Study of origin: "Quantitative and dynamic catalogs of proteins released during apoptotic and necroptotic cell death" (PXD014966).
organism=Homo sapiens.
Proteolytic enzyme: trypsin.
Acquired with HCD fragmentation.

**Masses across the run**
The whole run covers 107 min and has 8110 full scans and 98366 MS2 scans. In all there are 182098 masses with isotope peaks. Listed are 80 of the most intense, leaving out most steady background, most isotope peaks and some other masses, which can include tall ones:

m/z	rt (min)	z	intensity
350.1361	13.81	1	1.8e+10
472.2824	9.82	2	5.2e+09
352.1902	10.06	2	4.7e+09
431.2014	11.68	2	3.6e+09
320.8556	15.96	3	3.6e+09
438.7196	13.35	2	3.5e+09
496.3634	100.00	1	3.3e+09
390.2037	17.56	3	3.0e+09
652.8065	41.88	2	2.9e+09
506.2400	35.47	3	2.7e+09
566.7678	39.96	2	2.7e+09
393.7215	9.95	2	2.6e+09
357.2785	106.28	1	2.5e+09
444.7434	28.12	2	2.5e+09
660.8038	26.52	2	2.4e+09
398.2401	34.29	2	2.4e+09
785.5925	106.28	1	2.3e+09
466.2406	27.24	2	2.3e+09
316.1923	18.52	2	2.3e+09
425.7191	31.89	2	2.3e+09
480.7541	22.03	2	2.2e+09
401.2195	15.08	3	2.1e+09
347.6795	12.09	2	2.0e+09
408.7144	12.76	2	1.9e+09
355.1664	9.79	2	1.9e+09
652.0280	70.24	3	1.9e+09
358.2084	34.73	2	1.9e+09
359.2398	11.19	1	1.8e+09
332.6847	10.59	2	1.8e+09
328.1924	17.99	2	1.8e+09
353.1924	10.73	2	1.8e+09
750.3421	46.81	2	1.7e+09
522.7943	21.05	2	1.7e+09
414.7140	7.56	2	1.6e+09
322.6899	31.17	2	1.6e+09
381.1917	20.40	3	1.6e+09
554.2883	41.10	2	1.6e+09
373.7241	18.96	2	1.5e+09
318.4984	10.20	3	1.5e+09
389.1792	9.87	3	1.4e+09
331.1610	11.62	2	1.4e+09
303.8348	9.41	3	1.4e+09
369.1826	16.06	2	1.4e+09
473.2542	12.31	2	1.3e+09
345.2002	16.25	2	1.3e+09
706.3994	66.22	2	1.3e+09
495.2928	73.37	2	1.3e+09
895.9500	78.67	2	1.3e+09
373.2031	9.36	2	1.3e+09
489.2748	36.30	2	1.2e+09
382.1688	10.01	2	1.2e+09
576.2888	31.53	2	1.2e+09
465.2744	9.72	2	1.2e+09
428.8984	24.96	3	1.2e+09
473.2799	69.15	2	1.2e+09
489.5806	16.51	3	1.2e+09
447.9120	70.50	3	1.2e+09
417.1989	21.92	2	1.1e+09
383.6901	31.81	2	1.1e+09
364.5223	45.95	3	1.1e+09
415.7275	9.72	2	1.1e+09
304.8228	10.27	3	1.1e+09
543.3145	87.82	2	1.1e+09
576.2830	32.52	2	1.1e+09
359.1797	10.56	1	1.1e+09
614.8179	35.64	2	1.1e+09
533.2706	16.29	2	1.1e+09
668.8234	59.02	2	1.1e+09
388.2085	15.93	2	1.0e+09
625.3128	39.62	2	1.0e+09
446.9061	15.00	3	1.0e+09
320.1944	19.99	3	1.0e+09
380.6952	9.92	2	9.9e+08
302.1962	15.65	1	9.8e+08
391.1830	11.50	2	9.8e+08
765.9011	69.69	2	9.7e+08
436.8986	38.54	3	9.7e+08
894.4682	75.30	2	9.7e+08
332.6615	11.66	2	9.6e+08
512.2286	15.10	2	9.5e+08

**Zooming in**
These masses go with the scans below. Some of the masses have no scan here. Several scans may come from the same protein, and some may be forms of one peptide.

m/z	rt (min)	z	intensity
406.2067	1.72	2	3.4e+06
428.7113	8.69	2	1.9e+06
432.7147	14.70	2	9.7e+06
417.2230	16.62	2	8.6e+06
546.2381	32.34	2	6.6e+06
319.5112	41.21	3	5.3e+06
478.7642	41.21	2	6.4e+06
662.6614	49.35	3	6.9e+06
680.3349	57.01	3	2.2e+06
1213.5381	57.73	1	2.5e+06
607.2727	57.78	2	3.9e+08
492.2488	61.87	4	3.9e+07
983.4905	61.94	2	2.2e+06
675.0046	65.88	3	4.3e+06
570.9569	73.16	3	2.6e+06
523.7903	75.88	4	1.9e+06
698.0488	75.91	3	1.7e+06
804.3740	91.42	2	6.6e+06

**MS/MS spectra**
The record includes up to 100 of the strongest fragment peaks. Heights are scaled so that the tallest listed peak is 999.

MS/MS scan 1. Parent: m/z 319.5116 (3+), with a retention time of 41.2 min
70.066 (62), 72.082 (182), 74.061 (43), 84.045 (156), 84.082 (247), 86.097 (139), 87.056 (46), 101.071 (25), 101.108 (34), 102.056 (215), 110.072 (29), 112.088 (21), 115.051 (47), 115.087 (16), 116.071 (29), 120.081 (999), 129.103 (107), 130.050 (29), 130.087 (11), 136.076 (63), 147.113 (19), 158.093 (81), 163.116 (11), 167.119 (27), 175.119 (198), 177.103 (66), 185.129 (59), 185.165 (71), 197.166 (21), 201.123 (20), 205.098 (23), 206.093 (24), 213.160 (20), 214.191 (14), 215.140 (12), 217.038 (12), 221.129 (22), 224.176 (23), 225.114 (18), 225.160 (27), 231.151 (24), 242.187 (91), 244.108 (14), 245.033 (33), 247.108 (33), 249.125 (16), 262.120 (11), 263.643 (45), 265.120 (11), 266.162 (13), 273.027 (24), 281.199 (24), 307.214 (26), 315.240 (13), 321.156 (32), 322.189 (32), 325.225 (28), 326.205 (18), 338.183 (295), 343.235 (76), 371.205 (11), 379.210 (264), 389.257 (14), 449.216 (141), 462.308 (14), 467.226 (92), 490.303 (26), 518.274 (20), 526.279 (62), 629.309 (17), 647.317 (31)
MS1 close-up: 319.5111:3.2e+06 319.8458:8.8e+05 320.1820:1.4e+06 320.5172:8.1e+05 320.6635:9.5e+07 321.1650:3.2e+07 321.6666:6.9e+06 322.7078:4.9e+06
Suggested sequence: KLTFEYR
Reliability: 0.99
Source protein: Serine/threonine-protein phosphatase 2A activator (PTPA, Q15257)
Annotation: 74.061 imm T, 84.045 imm E-18, 84.082 imm K-17, 86.097 imm L/I, 101.108 a1, 102.056 imm E, 112.088 imm R-17, 120.081 imm F, 136.076 imm Y, 158.093 y1-17, 163.116 b3-18^2, 175.119 y1, 214.191 a2, 215.140 int LT, 221.129 int TF-28, 224.176 b2-18, 225.114 y3-18^2, 225.160 b2-17, 242.187 b2, 249.125 int TF, 315.240 a3, 321.156 y2-17, 325.225 b3-18, 326.205 b3-17, 338.183 y2, 343.235 b3, 449.216 y3-18, 462.308 a4, 467.226 y3, 490.303 b4

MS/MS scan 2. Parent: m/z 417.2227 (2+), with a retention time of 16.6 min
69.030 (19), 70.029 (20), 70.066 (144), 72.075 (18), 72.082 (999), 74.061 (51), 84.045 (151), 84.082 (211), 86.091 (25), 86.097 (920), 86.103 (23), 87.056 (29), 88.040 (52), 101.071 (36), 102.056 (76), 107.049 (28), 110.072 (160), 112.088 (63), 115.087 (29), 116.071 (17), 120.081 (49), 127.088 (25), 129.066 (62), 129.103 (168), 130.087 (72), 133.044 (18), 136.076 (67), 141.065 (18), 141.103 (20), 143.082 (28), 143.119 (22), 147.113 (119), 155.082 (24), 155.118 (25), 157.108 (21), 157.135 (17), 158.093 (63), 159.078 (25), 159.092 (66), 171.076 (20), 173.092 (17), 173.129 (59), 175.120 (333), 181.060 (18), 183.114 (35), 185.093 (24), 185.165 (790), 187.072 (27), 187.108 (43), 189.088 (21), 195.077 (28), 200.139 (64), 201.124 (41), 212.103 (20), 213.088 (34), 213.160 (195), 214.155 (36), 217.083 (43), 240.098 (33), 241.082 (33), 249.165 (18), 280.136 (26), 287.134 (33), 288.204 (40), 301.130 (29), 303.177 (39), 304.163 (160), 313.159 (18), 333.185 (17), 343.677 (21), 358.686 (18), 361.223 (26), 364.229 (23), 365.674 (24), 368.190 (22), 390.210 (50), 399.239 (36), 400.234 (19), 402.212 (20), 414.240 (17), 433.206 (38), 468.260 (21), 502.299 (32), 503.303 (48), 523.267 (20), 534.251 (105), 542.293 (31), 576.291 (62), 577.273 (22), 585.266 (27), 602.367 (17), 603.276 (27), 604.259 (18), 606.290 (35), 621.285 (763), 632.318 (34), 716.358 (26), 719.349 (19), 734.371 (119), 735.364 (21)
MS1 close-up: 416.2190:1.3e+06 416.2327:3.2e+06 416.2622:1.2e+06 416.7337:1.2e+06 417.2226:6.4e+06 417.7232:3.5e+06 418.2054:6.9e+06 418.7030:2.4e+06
Suggested sequence: VLSTEER
Reliability: 0.99
Source protein: WD repeat and HMG-box DNA-binding protein 1 (WDHD1, O75717)
Annotation: 72.082 imm V, 74.061 imm T, 84.045 imm E-18, 86.097 imm L/I, 102.056 imm E, 112.088 imm R-17, 157.108 y1-18, 158.093 y1-17, 171.076 int ST-18, 173.129 int LS-28, 175.120 y1, 183.114 int LS-18, 185.165 a2, 189.088 int ST, 201.124 int LS, 213.160 b2, 287.134 y2-17, 304.163 y2, 358.686 y6-18^2, 433.206 y3, 534.251 y4, 603.276 y5-18, 604.259 y5-17, 621.285 y5, 716.358 y6-18, 734.371 y6

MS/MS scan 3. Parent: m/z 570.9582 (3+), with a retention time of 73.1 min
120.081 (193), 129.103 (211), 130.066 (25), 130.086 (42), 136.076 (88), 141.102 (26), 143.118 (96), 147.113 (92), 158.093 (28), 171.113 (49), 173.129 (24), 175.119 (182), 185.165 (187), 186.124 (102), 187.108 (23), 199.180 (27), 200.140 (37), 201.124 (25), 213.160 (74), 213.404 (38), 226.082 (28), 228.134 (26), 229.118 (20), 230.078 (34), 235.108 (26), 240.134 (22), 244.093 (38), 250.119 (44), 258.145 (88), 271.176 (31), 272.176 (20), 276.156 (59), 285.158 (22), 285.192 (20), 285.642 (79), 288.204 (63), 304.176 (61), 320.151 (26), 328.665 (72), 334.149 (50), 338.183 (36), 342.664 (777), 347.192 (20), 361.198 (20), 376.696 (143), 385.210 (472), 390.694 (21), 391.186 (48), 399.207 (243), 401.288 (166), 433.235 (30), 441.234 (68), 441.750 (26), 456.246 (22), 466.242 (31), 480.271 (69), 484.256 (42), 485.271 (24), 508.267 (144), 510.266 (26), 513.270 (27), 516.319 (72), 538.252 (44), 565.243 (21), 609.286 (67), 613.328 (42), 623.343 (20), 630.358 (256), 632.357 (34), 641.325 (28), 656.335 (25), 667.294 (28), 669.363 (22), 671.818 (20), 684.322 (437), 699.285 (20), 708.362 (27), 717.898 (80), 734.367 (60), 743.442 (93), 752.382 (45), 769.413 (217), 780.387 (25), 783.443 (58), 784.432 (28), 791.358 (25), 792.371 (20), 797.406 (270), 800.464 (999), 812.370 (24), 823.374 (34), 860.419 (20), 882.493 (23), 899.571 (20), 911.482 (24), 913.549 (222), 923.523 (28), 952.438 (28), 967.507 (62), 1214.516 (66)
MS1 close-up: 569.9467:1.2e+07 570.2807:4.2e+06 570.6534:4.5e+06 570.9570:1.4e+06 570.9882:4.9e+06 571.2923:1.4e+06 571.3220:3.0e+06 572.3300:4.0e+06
Suggested sequence: VLVGKN(deam)FEDVAFDEK
Reliability: 0.98
Source protein: Protein disulfide-isomerase (P4HB, P07237)
Annotation: 120.081 imm F, 129.103 y1-18, 130.066 y2-17^2, 130.086 y1-17, 147.113 y1, 185.165 a2, 213.160 b2, 258.145 y2-18, 276.156 y2, 391.186 y3, 538.252 y4, 609.286 y5, 671.818 y11^2, 708.362 y6, 797.406 y14-18^2, 823.374 y7, 952.438 y8, 1214.516 y10

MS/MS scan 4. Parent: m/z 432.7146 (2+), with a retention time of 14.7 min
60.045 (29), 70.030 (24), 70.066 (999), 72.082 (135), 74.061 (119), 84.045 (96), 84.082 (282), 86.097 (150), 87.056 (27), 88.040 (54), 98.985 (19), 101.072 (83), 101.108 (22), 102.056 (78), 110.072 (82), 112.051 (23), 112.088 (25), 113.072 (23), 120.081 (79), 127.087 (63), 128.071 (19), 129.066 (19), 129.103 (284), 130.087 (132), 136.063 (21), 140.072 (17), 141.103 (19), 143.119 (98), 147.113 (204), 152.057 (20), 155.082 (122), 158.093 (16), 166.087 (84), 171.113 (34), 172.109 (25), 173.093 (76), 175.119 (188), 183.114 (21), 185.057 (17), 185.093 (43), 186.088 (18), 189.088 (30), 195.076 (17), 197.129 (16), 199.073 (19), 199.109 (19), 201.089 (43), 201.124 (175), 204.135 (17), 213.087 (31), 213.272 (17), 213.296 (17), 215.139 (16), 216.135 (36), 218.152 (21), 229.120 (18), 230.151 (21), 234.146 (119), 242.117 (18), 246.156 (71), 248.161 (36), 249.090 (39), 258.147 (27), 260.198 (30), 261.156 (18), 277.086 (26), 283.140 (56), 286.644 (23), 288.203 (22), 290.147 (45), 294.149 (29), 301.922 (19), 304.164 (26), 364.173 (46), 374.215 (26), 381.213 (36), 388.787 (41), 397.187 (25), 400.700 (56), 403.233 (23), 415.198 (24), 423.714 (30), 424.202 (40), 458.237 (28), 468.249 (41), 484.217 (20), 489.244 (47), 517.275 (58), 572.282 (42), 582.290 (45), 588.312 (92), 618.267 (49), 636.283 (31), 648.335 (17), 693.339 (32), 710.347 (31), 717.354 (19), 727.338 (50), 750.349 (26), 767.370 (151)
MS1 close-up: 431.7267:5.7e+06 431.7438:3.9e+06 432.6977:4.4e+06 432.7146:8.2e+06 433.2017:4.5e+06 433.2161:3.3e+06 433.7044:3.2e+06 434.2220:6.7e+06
Suggested sequence: PGQNSFSK
Reliability: 0.99
Source protein: WD repeat and HMG-box DNA-binding protein 1 (WDHD1, O75717)
Annotation: 60.045 imm S, 70.066 imm P, 84.045 imm Q-17, 84.082 imm K-17, 87.056 imm N, 101.072 imm Q, 101.108 imm K, 120.081 imm F, 127.087 a2, 129.103 y1-18, 130.087 y1-17, 147.113 y1, 155.082 b2, 216.135 y2-18, 234.146 y2, 283.140 b3, 381.213 y3, 397.187 b4, 423.714 prec-18^2, 424.202 prec-17^2, 468.249 y4, 484.217 b5, 582.290 y5, 710.347 y6, 750.349 y7-17, 767.370 y7

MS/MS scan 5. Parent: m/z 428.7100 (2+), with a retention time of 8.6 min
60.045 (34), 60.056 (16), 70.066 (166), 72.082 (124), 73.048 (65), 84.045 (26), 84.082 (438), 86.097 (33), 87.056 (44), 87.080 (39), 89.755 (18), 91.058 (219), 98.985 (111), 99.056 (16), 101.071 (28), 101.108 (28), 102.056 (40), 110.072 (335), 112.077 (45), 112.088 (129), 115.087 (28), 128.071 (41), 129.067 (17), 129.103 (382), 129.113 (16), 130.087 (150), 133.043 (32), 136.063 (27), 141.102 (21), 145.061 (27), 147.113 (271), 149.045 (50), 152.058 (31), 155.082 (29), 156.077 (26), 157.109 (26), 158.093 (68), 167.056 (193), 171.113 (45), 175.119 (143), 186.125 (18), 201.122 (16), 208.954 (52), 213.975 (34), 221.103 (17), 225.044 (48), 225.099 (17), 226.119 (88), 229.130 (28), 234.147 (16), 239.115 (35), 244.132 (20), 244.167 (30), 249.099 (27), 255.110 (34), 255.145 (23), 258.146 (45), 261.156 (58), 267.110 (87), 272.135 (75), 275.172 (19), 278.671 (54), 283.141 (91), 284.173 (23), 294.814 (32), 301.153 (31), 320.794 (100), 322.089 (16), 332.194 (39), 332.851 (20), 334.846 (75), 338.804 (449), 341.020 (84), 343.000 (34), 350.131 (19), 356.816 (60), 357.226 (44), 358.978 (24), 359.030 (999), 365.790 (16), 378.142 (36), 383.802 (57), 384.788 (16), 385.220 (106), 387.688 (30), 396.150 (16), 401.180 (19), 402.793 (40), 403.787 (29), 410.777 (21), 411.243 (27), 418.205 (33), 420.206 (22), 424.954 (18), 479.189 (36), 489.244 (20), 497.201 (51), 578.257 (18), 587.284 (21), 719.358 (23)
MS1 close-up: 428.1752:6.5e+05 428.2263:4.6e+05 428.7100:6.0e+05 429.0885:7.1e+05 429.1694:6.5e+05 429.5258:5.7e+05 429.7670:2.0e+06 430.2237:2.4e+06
Suggested sequence: HEETVNK
Reliability: 0.99
Source protein: TATA element modulatory factor (TMF1, P82094)
Annotation: 72.082 imm V, 84.045 imm E-18, 84.082 imm K-17, 87.056 imm N, 101.108 imm K, 102.056 imm E, 110.072 imm H, 129.103 y1-18, 130.087 y1-17, 147.113 y1, 239.115 a2, 244.132 y2-17, 261.156 y2, 267.110 b2, 378.142 b3-18, 396.150 b3, 479.189 b4-18, 497.201 b4, 578.257 b5-18, 719.358 y6

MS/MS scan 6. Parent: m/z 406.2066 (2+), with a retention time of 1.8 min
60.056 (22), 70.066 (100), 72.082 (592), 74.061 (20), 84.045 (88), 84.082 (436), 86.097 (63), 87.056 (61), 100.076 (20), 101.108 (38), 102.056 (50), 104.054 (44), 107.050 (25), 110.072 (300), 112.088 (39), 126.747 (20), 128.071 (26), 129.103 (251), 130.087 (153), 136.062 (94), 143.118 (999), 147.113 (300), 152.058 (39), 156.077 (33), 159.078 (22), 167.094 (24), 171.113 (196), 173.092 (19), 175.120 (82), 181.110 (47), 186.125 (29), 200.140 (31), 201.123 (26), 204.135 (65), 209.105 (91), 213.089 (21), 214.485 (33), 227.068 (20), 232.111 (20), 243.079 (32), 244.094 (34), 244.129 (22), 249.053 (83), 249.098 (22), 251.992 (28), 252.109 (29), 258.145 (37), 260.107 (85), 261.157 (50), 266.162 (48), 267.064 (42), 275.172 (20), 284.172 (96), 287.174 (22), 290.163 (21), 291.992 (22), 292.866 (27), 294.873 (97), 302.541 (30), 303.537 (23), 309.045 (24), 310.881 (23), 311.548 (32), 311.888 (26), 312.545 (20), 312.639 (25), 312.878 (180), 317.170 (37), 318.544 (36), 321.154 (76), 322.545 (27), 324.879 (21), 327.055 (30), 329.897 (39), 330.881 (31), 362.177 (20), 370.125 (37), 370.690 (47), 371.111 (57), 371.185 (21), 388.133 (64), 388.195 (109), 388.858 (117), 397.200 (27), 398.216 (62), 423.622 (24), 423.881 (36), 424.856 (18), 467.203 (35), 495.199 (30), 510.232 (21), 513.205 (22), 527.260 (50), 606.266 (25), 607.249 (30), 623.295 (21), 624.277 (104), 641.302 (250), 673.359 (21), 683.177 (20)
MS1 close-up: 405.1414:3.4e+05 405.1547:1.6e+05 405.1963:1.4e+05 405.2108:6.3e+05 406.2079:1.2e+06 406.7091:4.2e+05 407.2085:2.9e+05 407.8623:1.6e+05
Suggested sequence: AVNENHK
Reliability: 0.99
Source protein: Serine/threonine-protein phosphatase 2A activator (PTPA, Q15257)
Annotation: 72.082 imm V, 84.045 imm E-18, 84.082 imm K-17, 87.056 imm N, 101.108 imm K, 102.056 imm E, 110.072 imm H, 129.103 y1-18, 130.087 y1-17, 143.118 a2, 147.113 y1, 171.113 b2, 244.094 int NE, 252.109 int NH, 266.162 y2-18, 284.172 y2, 312.639 y5-17^2, 321.154 y5^2, 362.177 y6-17^2, 370.690 y6^2, 397.200 prec-18^2, 398.216 y3, 495.199 int NENH, 510.232 b5-18, 527.260 y4, 623.295 y5-18, 624.277 y5-17, 641.302 y5

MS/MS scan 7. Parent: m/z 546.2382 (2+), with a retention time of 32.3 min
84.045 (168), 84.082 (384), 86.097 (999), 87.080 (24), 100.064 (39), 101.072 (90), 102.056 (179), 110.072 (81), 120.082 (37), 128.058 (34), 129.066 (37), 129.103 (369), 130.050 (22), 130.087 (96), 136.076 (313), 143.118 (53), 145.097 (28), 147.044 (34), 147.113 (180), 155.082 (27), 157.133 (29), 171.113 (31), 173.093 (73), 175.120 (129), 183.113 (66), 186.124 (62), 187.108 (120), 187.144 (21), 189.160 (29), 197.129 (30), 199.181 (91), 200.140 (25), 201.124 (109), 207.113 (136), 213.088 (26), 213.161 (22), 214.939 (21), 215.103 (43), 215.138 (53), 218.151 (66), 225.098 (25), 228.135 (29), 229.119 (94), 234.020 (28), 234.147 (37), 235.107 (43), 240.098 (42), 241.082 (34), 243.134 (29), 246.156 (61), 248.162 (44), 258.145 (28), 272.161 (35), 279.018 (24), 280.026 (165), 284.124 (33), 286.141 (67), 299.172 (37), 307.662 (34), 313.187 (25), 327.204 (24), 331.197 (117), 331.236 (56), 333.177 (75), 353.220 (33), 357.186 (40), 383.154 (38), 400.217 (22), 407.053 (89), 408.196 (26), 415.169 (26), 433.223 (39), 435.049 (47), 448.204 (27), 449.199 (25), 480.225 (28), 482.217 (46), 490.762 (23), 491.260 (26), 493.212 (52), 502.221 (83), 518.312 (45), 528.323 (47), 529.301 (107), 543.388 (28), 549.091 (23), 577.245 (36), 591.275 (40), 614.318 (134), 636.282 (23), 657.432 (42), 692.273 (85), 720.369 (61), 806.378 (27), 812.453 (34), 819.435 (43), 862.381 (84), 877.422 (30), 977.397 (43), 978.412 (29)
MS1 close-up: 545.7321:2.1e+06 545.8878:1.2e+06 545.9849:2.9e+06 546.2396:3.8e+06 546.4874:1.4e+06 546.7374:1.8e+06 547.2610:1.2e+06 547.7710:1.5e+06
Suggested sequence: DHENIVIAK plus an iron(III) ion in place of three protons (+52.911 Da), site not determined
Reliability: 0.55
Source protein: Protein disulfide-isomerase (P4HB, P07237), if the peptide is right
Annotation: 84.082 imm K-17, 86.097 imm L/I, 110.072 imm H, 129.103 y1-18, 130.087 y1-17, 147.113 y1, 200.140 y2-18, 201.124 y2-17, 218.151 y2, 225.098 a2, 327.204 int NIV, 331.236 y3, 407.053 a3, 435.049 b3, 543.388 y5, 549.091 b4, 657.432 y6

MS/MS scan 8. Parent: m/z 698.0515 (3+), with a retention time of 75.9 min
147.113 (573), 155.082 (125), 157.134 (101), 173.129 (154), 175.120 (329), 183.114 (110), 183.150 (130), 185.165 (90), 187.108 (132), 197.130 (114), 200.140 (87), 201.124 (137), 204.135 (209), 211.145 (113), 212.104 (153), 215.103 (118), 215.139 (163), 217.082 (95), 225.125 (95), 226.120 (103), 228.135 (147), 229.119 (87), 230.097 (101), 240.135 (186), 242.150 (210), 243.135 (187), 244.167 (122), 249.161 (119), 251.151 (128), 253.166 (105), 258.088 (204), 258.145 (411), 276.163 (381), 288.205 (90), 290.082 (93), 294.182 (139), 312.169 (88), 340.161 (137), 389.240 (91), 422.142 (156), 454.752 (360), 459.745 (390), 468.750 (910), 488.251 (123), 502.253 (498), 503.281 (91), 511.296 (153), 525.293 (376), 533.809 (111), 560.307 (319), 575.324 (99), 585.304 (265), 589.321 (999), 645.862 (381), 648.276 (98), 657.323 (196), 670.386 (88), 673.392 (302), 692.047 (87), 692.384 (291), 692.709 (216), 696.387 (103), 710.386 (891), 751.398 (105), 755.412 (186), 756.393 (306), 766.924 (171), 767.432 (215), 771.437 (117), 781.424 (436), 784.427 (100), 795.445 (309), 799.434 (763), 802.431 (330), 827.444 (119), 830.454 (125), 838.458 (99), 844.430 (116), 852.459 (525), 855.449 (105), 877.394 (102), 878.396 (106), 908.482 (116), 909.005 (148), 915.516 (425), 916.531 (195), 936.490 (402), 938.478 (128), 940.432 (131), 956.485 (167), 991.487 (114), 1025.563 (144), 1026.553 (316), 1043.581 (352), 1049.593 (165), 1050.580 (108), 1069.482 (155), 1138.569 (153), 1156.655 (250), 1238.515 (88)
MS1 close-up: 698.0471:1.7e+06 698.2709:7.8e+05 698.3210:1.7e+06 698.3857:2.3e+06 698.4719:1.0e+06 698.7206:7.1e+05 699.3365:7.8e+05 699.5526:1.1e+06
Suggested sequence: LREGEITHLQLEIGNLEK
Reliability: 0.99
Source protein: TATA element modulatory factor (TMF1, P82094)
Annotation: 147.113 y1, 197.130 int IT-18, 200.140 int NL-28, 215.139 int IT, 225.125 int EI-18, 228.135 int NL, 242.150 int LQ, 243.135 int EI, 251.151 int HL, 253.166 b2-17, 258.145 y2-18, 389.240 y3, 459.745 b8-18^2, 468.750 b8^2, 503.281 y4, 525.293 b9^2, 560.307 y5, 585.304 b5, 589.321 b10^2, 645.862 b11^2, 673.392 y6, 692.047 prec-18^3, 692.384 prec-17^3, 710.386 b12^2, 766.924 b13^2, 767.432 b13^2 13C, 771.437 a7, 781.424 b7-18, 784.427 y7-18, 795.445 b14^2, 799.434 b7, 802.431 y7, 838.458 y15-18^2, 852.459 b15^2, 909.005 b16^2, 915.516 y8, 936.490 b8, 1025.563 y9-18, 1026.553 y9-17, 1043.581 y9, 1049.593 b9, 1156.655 y10

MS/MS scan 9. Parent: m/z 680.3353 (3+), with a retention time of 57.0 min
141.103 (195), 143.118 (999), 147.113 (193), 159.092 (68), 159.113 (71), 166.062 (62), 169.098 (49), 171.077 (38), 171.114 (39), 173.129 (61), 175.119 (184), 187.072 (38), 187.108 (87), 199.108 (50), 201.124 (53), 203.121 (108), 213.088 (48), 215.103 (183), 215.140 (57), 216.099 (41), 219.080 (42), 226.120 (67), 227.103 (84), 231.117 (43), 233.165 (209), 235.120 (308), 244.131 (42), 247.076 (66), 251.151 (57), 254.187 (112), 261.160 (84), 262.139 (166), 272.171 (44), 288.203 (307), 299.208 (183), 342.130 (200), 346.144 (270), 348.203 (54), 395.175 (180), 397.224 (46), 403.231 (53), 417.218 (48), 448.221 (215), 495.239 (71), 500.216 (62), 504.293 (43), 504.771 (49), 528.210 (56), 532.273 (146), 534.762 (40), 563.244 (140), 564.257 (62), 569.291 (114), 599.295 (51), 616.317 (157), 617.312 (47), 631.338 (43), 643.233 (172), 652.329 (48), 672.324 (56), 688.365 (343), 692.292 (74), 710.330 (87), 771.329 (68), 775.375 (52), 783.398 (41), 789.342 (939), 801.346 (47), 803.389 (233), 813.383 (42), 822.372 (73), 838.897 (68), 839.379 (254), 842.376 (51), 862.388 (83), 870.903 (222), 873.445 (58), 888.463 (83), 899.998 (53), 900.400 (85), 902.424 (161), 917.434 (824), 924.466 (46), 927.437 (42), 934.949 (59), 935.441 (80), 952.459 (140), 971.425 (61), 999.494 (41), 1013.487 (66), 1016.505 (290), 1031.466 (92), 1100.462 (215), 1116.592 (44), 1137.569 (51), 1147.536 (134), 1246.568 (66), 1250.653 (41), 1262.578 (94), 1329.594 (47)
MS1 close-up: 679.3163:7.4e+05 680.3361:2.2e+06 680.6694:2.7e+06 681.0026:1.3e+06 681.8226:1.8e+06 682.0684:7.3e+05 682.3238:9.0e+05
Suggested sequence: (cam)-IKPHLM(ox)SQELPEDWDK
Reliability: 0.75
Source protein: Protein disulfide-isomerase (P4HB, P07237), if the peptide is right
Annotation: 141.103 b2-18^2, 143.118 a1, 147.113 y1, 159.092 imm W, 171.114 b1, 216.099 y3-17^2, 244.131 y2-18, 262.139 y2, 299.208 b2, 342.130 int PED, 348.203 int PHL, 395.175 y6^2, 397.224 b6^2, 448.221 y3, 495.239 int PHLM(ox), 504.771 b8^2, 528.210 int PEDW, 563.244 y4, 569.291 b9^2, 617.312 b10-17^2, 643.233 int PEDWD, 692.292 y5, 710.330 int PHLM(ox)SQ, 771.329 y6-18, 789.342 y6, 813.383 y13-18^2, 822.372 y13^2, 838.897 y14-64^2, 862.388 y14-17^2, 870.903 y14^2, 902.424 y7, 934.949 y15^2, 1031.466 y8, 1137.569 b9, 1246.568 y10, 1250.653 b10, 1329.594 y11-64

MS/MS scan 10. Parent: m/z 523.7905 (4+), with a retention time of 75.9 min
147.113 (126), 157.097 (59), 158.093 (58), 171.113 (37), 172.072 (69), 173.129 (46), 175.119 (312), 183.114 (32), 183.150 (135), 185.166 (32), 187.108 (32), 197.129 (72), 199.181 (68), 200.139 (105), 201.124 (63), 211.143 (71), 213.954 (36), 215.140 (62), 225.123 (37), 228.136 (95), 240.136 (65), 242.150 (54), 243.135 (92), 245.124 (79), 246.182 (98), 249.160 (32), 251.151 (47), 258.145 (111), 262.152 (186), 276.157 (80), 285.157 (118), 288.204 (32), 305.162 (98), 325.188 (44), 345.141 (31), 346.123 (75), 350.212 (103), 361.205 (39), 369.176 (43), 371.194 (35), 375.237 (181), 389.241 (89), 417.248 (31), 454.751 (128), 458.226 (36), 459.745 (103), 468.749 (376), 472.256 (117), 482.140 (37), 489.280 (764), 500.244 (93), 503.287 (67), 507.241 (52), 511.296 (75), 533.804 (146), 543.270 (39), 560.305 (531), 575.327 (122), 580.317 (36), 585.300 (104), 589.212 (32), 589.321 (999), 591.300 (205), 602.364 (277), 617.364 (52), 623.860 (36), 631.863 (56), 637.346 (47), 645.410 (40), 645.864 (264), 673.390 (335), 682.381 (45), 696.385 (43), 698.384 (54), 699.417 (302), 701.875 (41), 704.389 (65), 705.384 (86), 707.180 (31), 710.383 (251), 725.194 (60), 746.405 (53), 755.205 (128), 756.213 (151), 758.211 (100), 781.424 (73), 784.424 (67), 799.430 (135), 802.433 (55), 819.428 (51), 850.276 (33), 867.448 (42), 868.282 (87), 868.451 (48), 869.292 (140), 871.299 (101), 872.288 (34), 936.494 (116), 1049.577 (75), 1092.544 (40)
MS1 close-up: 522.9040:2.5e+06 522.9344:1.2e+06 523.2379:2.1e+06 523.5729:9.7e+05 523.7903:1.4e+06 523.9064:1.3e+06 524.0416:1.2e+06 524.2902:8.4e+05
Same neutral mass as scan 8, at another charge and at about the same time. Recurring here: that scan's b11^2, b12^2, y1, y3, y4, y5, y6 and y7.
Suggested sequence: LREGEITHLQLEIGNLEK
Reliability: 0.99
Source protein: TATA element modulatory factor (TMF1, P82094)
Annotation: 147.113 y1, 258.145 y2-18, 276.157 y2, 285.157 int IGN, 371.194 int QLE, 389.241 y3, 459.745 b8-18^2, 468.749 b8^2, 503.287 y4, 560.305 y5, 580.317 b10-18^2, 585.300 b5, 589.321 b10^2, 637.346 b11-17^2, 645.864 b11^2, 673.390 y6, 698.384 b6, 701.875 b12-17^2, 710.383 b12^2, 781.424 b7-18, 784.424 y7-18, 799.430 b7, 802.433 y7, 936.494 b8, 1049.577 b9
Probable co-eluting peptide: IILHNTMESLLER, charge 3, m/z 523.62; its peaks: 175.119 y1, 417.248 y3, 617.364 y5, 746.405 y6, 1092.544 y9

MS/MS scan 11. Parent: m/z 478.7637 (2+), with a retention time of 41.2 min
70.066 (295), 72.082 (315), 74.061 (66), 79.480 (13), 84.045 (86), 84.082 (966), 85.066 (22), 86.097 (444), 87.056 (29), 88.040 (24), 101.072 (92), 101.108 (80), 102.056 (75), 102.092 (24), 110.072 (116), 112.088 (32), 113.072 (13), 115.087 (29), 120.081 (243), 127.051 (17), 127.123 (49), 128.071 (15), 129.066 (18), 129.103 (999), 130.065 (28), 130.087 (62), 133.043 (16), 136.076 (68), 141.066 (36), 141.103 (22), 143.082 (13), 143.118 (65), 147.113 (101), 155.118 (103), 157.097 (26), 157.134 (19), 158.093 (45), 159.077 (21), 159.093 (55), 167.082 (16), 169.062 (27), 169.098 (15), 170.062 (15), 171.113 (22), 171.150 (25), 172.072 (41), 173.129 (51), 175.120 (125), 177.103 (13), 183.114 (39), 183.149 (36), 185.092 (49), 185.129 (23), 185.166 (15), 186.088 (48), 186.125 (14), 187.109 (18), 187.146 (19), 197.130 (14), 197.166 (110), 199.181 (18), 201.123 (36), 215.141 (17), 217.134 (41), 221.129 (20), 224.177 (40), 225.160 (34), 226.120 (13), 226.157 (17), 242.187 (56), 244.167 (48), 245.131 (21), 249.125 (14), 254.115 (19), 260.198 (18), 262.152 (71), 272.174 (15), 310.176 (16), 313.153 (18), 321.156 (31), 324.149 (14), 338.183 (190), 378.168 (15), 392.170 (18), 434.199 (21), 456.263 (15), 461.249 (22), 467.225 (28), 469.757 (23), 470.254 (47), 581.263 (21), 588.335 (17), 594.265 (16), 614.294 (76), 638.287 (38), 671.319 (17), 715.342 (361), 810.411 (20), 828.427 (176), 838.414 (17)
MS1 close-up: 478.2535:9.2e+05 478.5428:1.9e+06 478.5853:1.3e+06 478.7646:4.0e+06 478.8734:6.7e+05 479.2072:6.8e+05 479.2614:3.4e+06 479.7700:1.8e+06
Same neutral mass as scan 1, at another charge and at about the same time. The peaks in common include that scan's b2, y1, y2 and y3.
Suggested sequence: KLTFEYR
Reliability: 0.99
Source protein: Serine/threonine-protein phosphatase 2A activator (PTPA, Q15257)
Annotation: 74.061 imm T, 84.045 imm E-18, 84.082 imm K-17, 86.097 imm L/I, 101.108 a1, 102.056 imm E, 112.088 imm R-17, 120.081 imm F, 136.076 imm Y, 158.093 y1-17, 175.120 y1, 224.177 b2-18, 225.160 b2-17, 242.187 b2, 310.176 b5^2, 321.156 y2-17, 338.183 y2, 378.168 int TFE, 467.225 y3, 469.757 prec-18^2, 470.254 prec-17^2, 614.294 y4, 715.342 y5, 810.411 y6-18, 828.427 y6

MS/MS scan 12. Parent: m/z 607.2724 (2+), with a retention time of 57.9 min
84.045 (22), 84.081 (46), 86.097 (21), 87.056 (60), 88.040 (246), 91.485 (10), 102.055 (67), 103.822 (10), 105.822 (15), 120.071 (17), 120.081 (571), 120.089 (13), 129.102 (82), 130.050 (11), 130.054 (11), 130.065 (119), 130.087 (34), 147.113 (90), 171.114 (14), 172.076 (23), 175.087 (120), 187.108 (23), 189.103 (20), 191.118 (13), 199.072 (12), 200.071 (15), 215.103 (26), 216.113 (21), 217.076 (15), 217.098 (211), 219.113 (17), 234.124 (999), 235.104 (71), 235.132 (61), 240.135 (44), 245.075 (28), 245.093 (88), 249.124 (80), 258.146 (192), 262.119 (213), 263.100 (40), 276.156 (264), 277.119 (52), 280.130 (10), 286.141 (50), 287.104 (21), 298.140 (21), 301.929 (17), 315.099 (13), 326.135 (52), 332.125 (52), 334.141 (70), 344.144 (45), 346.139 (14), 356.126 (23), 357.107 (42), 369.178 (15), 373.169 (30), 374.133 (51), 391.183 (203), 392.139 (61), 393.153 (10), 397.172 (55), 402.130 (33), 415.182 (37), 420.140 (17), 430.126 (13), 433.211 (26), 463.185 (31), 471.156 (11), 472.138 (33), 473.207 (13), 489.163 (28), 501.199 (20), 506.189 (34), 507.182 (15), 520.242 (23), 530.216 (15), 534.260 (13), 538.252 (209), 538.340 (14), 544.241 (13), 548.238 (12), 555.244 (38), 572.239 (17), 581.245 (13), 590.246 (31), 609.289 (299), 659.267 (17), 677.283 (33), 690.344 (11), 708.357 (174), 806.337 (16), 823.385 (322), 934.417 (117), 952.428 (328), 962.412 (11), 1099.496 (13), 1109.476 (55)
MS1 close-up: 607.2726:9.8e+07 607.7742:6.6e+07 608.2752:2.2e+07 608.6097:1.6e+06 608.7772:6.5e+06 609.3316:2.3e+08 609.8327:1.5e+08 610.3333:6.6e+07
Compared with scan 3, the neutral mass is about 497.32 Da lighter. The peaks in common include scan 3's y1, y2, y3, y4, y5, y6, y7 and y8.
Suggested sequence: NFEDVAFDEK
Reliability: 0.99
Source protein: Protein disulfide-isomerase (P4HB, P07237)
Annotation: 84.045 imm E-18, 84.081 imm K-17, 87.056 a1, 88.040 imm D, 102.055 imm E, 120.081 imm F, 129.102 y1-18, 130.087 y1-17, 147.113 y1, 171.114 int VA, 187.108 int DV-28, 191.118 int AF-28, 215.103 int DV, 219.113 int AF, 234.124 a2, 245.075 int ED, 245.093 b2-17, 249.124 int FE-28, 258.146 y2-18, 262.119 b2, 276.156 y2, 277.119 int FE, 286.141 int DVA, 326.135 int EDV-18, 334.141 int AFD, 344.144 int EDV, 373.169 y3-18, 374.133 b3-17, 391.183 y3, 415.182 int EDVA, 433.211 int DVAF, 463.185 int AFDE, 489.163 b4-17, 506.189 b4, 520.242 y4-18, 538.252 y4, 609.289 y5, 659.267 b6-17, 690.344 y6-18, 708.357 y6, 806.337 b7-17, 823.385 y7, 934.417 y8-18, 952.428 y8, 1099.496 y9

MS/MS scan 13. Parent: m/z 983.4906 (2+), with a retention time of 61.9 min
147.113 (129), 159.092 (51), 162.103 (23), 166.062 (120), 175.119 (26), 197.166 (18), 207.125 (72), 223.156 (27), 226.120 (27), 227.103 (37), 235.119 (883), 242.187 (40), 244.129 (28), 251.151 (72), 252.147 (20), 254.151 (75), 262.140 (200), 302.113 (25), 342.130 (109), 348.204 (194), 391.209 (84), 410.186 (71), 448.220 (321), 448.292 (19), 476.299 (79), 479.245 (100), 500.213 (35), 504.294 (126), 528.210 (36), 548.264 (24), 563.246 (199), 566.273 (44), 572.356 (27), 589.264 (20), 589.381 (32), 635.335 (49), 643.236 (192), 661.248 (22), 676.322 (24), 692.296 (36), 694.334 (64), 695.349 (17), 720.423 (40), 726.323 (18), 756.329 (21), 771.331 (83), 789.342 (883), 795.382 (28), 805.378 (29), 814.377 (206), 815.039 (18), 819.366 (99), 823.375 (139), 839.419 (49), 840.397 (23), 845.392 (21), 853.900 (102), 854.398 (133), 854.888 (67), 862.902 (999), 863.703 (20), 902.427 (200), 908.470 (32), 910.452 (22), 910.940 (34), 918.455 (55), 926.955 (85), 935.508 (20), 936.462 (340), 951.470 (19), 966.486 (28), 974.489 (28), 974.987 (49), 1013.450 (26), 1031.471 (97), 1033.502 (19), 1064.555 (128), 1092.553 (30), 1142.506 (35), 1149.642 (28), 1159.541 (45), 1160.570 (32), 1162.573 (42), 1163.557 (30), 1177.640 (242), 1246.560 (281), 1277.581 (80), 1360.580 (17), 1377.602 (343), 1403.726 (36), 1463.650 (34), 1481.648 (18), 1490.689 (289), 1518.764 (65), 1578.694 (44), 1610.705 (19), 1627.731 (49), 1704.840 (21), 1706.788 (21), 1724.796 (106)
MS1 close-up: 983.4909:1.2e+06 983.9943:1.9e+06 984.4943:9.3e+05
Suggested sequence: IKPHLMSQELPEDWDK
Reliability: 0.99
Source protein: Protein disulfide-isomerase (P4HB, P07237)
Annotation: 147.113 y1, 159.092 imm W, 207.125 int PH-28, 223.156 int HL-28, 227.103 int PE, 235.119 int PH, 242.187 b2, 244.129 y2-18, 251.151 int HL, 262.140 y2, 302.113 int DW, 342.130 int PED, 348.204 int PHL, 448.220 y3, 476.299 b4, 479.245 int PHLM, 528.210 int PEDW, 563.246 y4, 566.273 int PHLMS, 572.356 b5-17, 589.381 b5, 643.236 int PEDWD, 692.296 y5, 694.334 int PHLMSQ, 720.423 b6, 771.331 y6-18, 789.342 y6, 805.378 y13-18^2, 814.377 y13^2, 853.900 y14-18^2, 854.398 y14-18^2 13C, 862.902 y14^2, 902.427 y7, 926.955 y15^2, 935.508 b8, 974.489 prec-18^2, 974.987 prec-17^2, 1013.450 y8-18, 1031.471 y8, 1064.555 b9, 1142.506 y9-17, 1149.642 a10, 1177.640 b10, 1246.560 y10, 1360.580 y11-17, 1377.602 y11, 1403.726 b12, 1490.689 y12, 1518.764 b13, 1610.705 y13-17, 1627.731 y13, 1704.840 b14, 1706.788 y14-18, 1724.796 y14

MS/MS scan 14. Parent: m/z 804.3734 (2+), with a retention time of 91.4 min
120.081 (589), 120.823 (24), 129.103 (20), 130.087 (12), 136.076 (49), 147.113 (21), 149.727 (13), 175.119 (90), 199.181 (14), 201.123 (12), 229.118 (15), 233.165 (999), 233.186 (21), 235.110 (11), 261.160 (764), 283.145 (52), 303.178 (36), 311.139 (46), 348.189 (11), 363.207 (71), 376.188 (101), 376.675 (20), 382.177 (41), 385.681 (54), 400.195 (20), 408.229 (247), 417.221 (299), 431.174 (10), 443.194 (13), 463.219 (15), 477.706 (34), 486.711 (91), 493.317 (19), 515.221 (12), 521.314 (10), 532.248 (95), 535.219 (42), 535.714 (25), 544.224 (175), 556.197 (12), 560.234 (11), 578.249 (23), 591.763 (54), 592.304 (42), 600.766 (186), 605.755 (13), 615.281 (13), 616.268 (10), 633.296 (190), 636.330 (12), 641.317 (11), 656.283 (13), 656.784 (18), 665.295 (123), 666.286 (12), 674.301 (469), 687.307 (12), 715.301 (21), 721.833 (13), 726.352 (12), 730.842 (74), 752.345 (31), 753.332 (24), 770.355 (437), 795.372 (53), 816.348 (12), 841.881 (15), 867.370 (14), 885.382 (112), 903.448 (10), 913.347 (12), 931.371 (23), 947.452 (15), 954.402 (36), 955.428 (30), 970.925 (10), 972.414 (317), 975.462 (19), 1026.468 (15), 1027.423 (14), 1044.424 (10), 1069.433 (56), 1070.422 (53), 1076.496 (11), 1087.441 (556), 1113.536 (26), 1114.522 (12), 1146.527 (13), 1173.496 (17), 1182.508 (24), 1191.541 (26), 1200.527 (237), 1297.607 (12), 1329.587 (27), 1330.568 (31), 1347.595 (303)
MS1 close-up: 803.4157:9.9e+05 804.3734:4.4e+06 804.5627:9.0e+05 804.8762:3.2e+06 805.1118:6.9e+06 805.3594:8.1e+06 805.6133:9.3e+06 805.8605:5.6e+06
Suggested sequence: FIFIDSDHTDNQR
Reliability: 0.99
Source protein: Protein disulfide-isomerase (P4HB, P07237)
Annotation: 120.081 imm F, 175.119 y1, 201.123 int ID-28, 229.118 int ID, 233.165 a2, 261.160 b2, 303.178 y2, 376.188 int FID, 376.675 y6-18^2, 385.681 y6^2, 400.195 y3-17, 408.229 b3, 417.221 y3, 443.194 y7^2, 463.219 int FIDS, 477.706 y8-18^2, 486.711 y8^2, 493.317 a4, 515.221 y4-17, 521.314 b4, 532.248 y4, 535.219 y9-18^2, 535.714 y9-17^2, 544.224 y9^2, 591.763 y10-18^2, 600.766 y10^2, 615.281 y5-18, 616.268 y5-17, 633.296 y5, 665.295 y11-18^2, 674.301 y11^2, 721.833 y12-18^2, 730.842 y12^2, 752.345 y6-18, 753.332 y6-17, 770.355 y6, 795.372 prec-18^2, 867.370 y7-18, 885.382 y7, 954.402 y8-18, 972.414 y8, 975.462 b8, 1069.433 y9-18, 1070.422 y9-17, 1087.441 y9, 1182.508 y10-18, 1191.541 b10, 1200.527 y10, 1329.587 y11-18, 1330.568 y11-17, 1347.595 y11

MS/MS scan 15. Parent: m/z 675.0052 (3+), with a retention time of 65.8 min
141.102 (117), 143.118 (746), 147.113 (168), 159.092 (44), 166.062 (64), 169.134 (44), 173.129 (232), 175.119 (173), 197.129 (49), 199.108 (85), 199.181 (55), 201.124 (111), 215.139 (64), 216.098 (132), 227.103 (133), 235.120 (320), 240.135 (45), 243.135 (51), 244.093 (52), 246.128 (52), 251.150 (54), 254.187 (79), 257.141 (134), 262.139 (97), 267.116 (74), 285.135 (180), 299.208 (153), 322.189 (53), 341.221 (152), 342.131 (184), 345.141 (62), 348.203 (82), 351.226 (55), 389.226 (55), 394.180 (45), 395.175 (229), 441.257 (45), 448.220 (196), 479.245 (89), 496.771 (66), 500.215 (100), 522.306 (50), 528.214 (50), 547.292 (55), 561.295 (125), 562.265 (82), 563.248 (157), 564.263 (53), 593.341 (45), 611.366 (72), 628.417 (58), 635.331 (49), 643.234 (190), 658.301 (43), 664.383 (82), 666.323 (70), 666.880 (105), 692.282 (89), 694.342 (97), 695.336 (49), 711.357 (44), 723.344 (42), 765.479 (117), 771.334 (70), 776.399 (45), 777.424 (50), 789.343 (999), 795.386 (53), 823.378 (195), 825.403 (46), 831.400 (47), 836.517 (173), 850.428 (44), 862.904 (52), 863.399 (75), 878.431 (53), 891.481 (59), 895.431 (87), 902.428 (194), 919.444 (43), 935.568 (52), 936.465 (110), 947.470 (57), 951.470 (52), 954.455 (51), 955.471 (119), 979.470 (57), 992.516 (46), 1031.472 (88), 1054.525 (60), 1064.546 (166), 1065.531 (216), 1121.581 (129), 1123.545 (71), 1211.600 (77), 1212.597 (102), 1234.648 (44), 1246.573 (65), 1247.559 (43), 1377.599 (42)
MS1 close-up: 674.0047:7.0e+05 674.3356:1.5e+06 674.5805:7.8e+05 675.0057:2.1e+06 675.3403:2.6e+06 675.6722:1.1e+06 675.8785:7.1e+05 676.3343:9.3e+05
Against scan 13, this peptide measures about 57.03 Da heavier. Recurring here: scan 13's y2, y3, y4, y6, y7, y8, y11 and y14^2. Shifted by that mass: that scan's b2 to 299.208, b9 to 1121.581.
Suggested sequence: (cam)-IKPHLMSQELPEDWDK
Reliability: 0.60
Other contenders: IK(cam)PHLMSQELPEDWDK, 0.15
The fragments leave the site open.
Source protein: Protein disulfide-isomerase (P4HB, P07237), if the peptide is right
Annotation for the leading candidate: 141.102 b2-18^2, 143.118 a1, 147.113 y1, 159.092 imm W, 216.098 y3-17^2, 262.139 y2, 299.208 b2, 342.131 int PED, 345.141 int SQE, 348.203 int PHL, 389.226 b6^2, 395.175 y6^2, 448.220 y3, 479.245 int PHLM, 496.771 b8^2, 528.214 int PEDW, 561.295 b9^2, 563.248 y4, 643.234 int PEDWD, 771.334 y6-18, 789.343 y6, 862.904 y14^2, 863.399 y14^2 13C, 902.428 y7, 1031.472 y8, 1121.581 b9, 1377.599 y11

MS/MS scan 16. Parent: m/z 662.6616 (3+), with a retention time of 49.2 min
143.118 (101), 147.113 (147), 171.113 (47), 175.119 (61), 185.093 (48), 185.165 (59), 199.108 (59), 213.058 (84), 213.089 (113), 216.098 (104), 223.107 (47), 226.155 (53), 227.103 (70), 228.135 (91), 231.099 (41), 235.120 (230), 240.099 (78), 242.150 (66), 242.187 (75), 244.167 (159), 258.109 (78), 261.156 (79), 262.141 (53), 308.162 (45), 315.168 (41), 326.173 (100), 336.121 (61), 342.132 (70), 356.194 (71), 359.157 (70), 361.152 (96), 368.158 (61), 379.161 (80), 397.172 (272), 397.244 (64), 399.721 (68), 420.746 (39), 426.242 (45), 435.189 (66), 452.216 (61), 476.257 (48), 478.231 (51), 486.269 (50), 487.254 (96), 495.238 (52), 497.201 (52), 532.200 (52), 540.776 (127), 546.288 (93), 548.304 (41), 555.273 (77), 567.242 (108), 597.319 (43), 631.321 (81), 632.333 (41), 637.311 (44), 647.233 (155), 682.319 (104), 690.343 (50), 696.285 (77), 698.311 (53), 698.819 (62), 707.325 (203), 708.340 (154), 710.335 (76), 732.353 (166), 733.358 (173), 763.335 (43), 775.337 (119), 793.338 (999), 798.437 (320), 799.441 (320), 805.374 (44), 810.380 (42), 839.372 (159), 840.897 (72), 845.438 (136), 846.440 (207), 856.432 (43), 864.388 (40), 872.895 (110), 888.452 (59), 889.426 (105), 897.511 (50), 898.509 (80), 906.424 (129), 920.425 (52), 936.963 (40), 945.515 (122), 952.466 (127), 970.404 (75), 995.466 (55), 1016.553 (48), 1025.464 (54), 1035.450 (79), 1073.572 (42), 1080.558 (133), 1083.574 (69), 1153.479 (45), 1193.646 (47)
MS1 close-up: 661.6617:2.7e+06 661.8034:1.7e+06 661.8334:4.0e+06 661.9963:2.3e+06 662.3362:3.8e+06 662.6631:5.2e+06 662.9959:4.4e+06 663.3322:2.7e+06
Relative to scan 13, this peptide measures about 20.00 Da heavier. The peaks in common include that scan's b2, y1 and y2. Moved by the same mass, divided by the ion's charge: scan 13's y14^2 to 872.895.
Suggested sequence: IKPHLM(ox)SQELPEDW(kyn)DK
Reliability: 0.90
Source protein: Protein disulfide-isomerase (P4HB, P07237)
Annotation: 147.113 y1, 242.187 b2, 262.141 y2, 342.132 int PED, 397.172 y6^2, 435.189 y3-17, 452.216 y3, 476.257 b8^2, 495.238 int PHLM(ox), 540.776 b9^2, 567.242 y4, 597.319 b10^2, 647.233 int PEDW(kyn)D, 696.285 y5, 710.335 int PHLM(ox)SQ, 775.337 y6-18, 793.338 y6, 840.897 y14-64^2, 864.388 y14-17^2, 872.895 y14^2, 906.424 y7, 920.425 b15^2, 1016.553 b9-64, 1035.450 y8, 1080.558 b9, 1193.646 b10

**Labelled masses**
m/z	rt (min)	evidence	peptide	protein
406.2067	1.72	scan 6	AVNENHK	PTPA
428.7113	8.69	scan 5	HEETVNK	TMF1
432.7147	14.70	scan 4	PGQNSFSK	WDHD1
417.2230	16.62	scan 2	VLSTEER	WDHD1
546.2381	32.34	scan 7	DHENIVIAK with an iron(III) ion in place of three protons (+52.911 Da) (unlocalised) (uncertain)	P4HB, if the peptide is right
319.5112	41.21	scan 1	KLTFEYR	PTPA
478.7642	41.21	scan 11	KLTFEYR	PTPA
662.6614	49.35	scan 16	IKPHLM(ox)SQELPEDW(kyn)DK	P4HB
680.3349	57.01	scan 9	(cam)-IKPHLM(ox)SQELPEDWDK (uncertain)	P4HB, if the peptide is right
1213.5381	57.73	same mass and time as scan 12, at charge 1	NFEDVAFDEK	P4HB
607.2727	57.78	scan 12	NFEDVAFDEK	P4HB
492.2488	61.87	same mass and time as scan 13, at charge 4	IKPHLMSQELPEDWDK	P4HB
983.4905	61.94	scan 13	IKPHLMSQELPEDWDK	P4HB
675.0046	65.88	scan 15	(cam)-IKPHLMSQELPEDWDK (uncertain)	P4HB, if the peptide is right
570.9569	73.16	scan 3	VLVGKN(deam)FEDVAFDEK	P4HB
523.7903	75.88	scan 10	LREGEITHLQLEIGNLEK	TMF1
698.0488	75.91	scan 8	LREGEITHLQLEIGNLEK	TMF1
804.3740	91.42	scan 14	FIFIDSDHTDNQR	P4HB

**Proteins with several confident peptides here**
- Scans 1, 6 and 11: 2 peptides of Serine/threonine-protein phosphatase 2A activator (PTPA, Q15257). These scans cover residues 63-69 and 278-284 of its 358 residues.
- Scans 2 and 4: 2 peptides of WD repeat and HMG-box DNA-binding protein 1 (WDHD1, O75717). These scans cover residues 882-889 and 1056-1062 of its 1129 residues.
- Scans 3, 12, 13, 14 and 16: 4 peptides of Protein disulfide-isomerase (P4HB, P07237). These scans cover residues 288-300, 351-366 and 371-385 of its 508 residues. Scans 7, 9 and 15 may belong here too.
- Scans 5, 8 and 10: 2 peptides of TATA element modulatory factor (TMF1, P82094). These scans cover residues 177-183 and 995-1012 of its 1093 residues.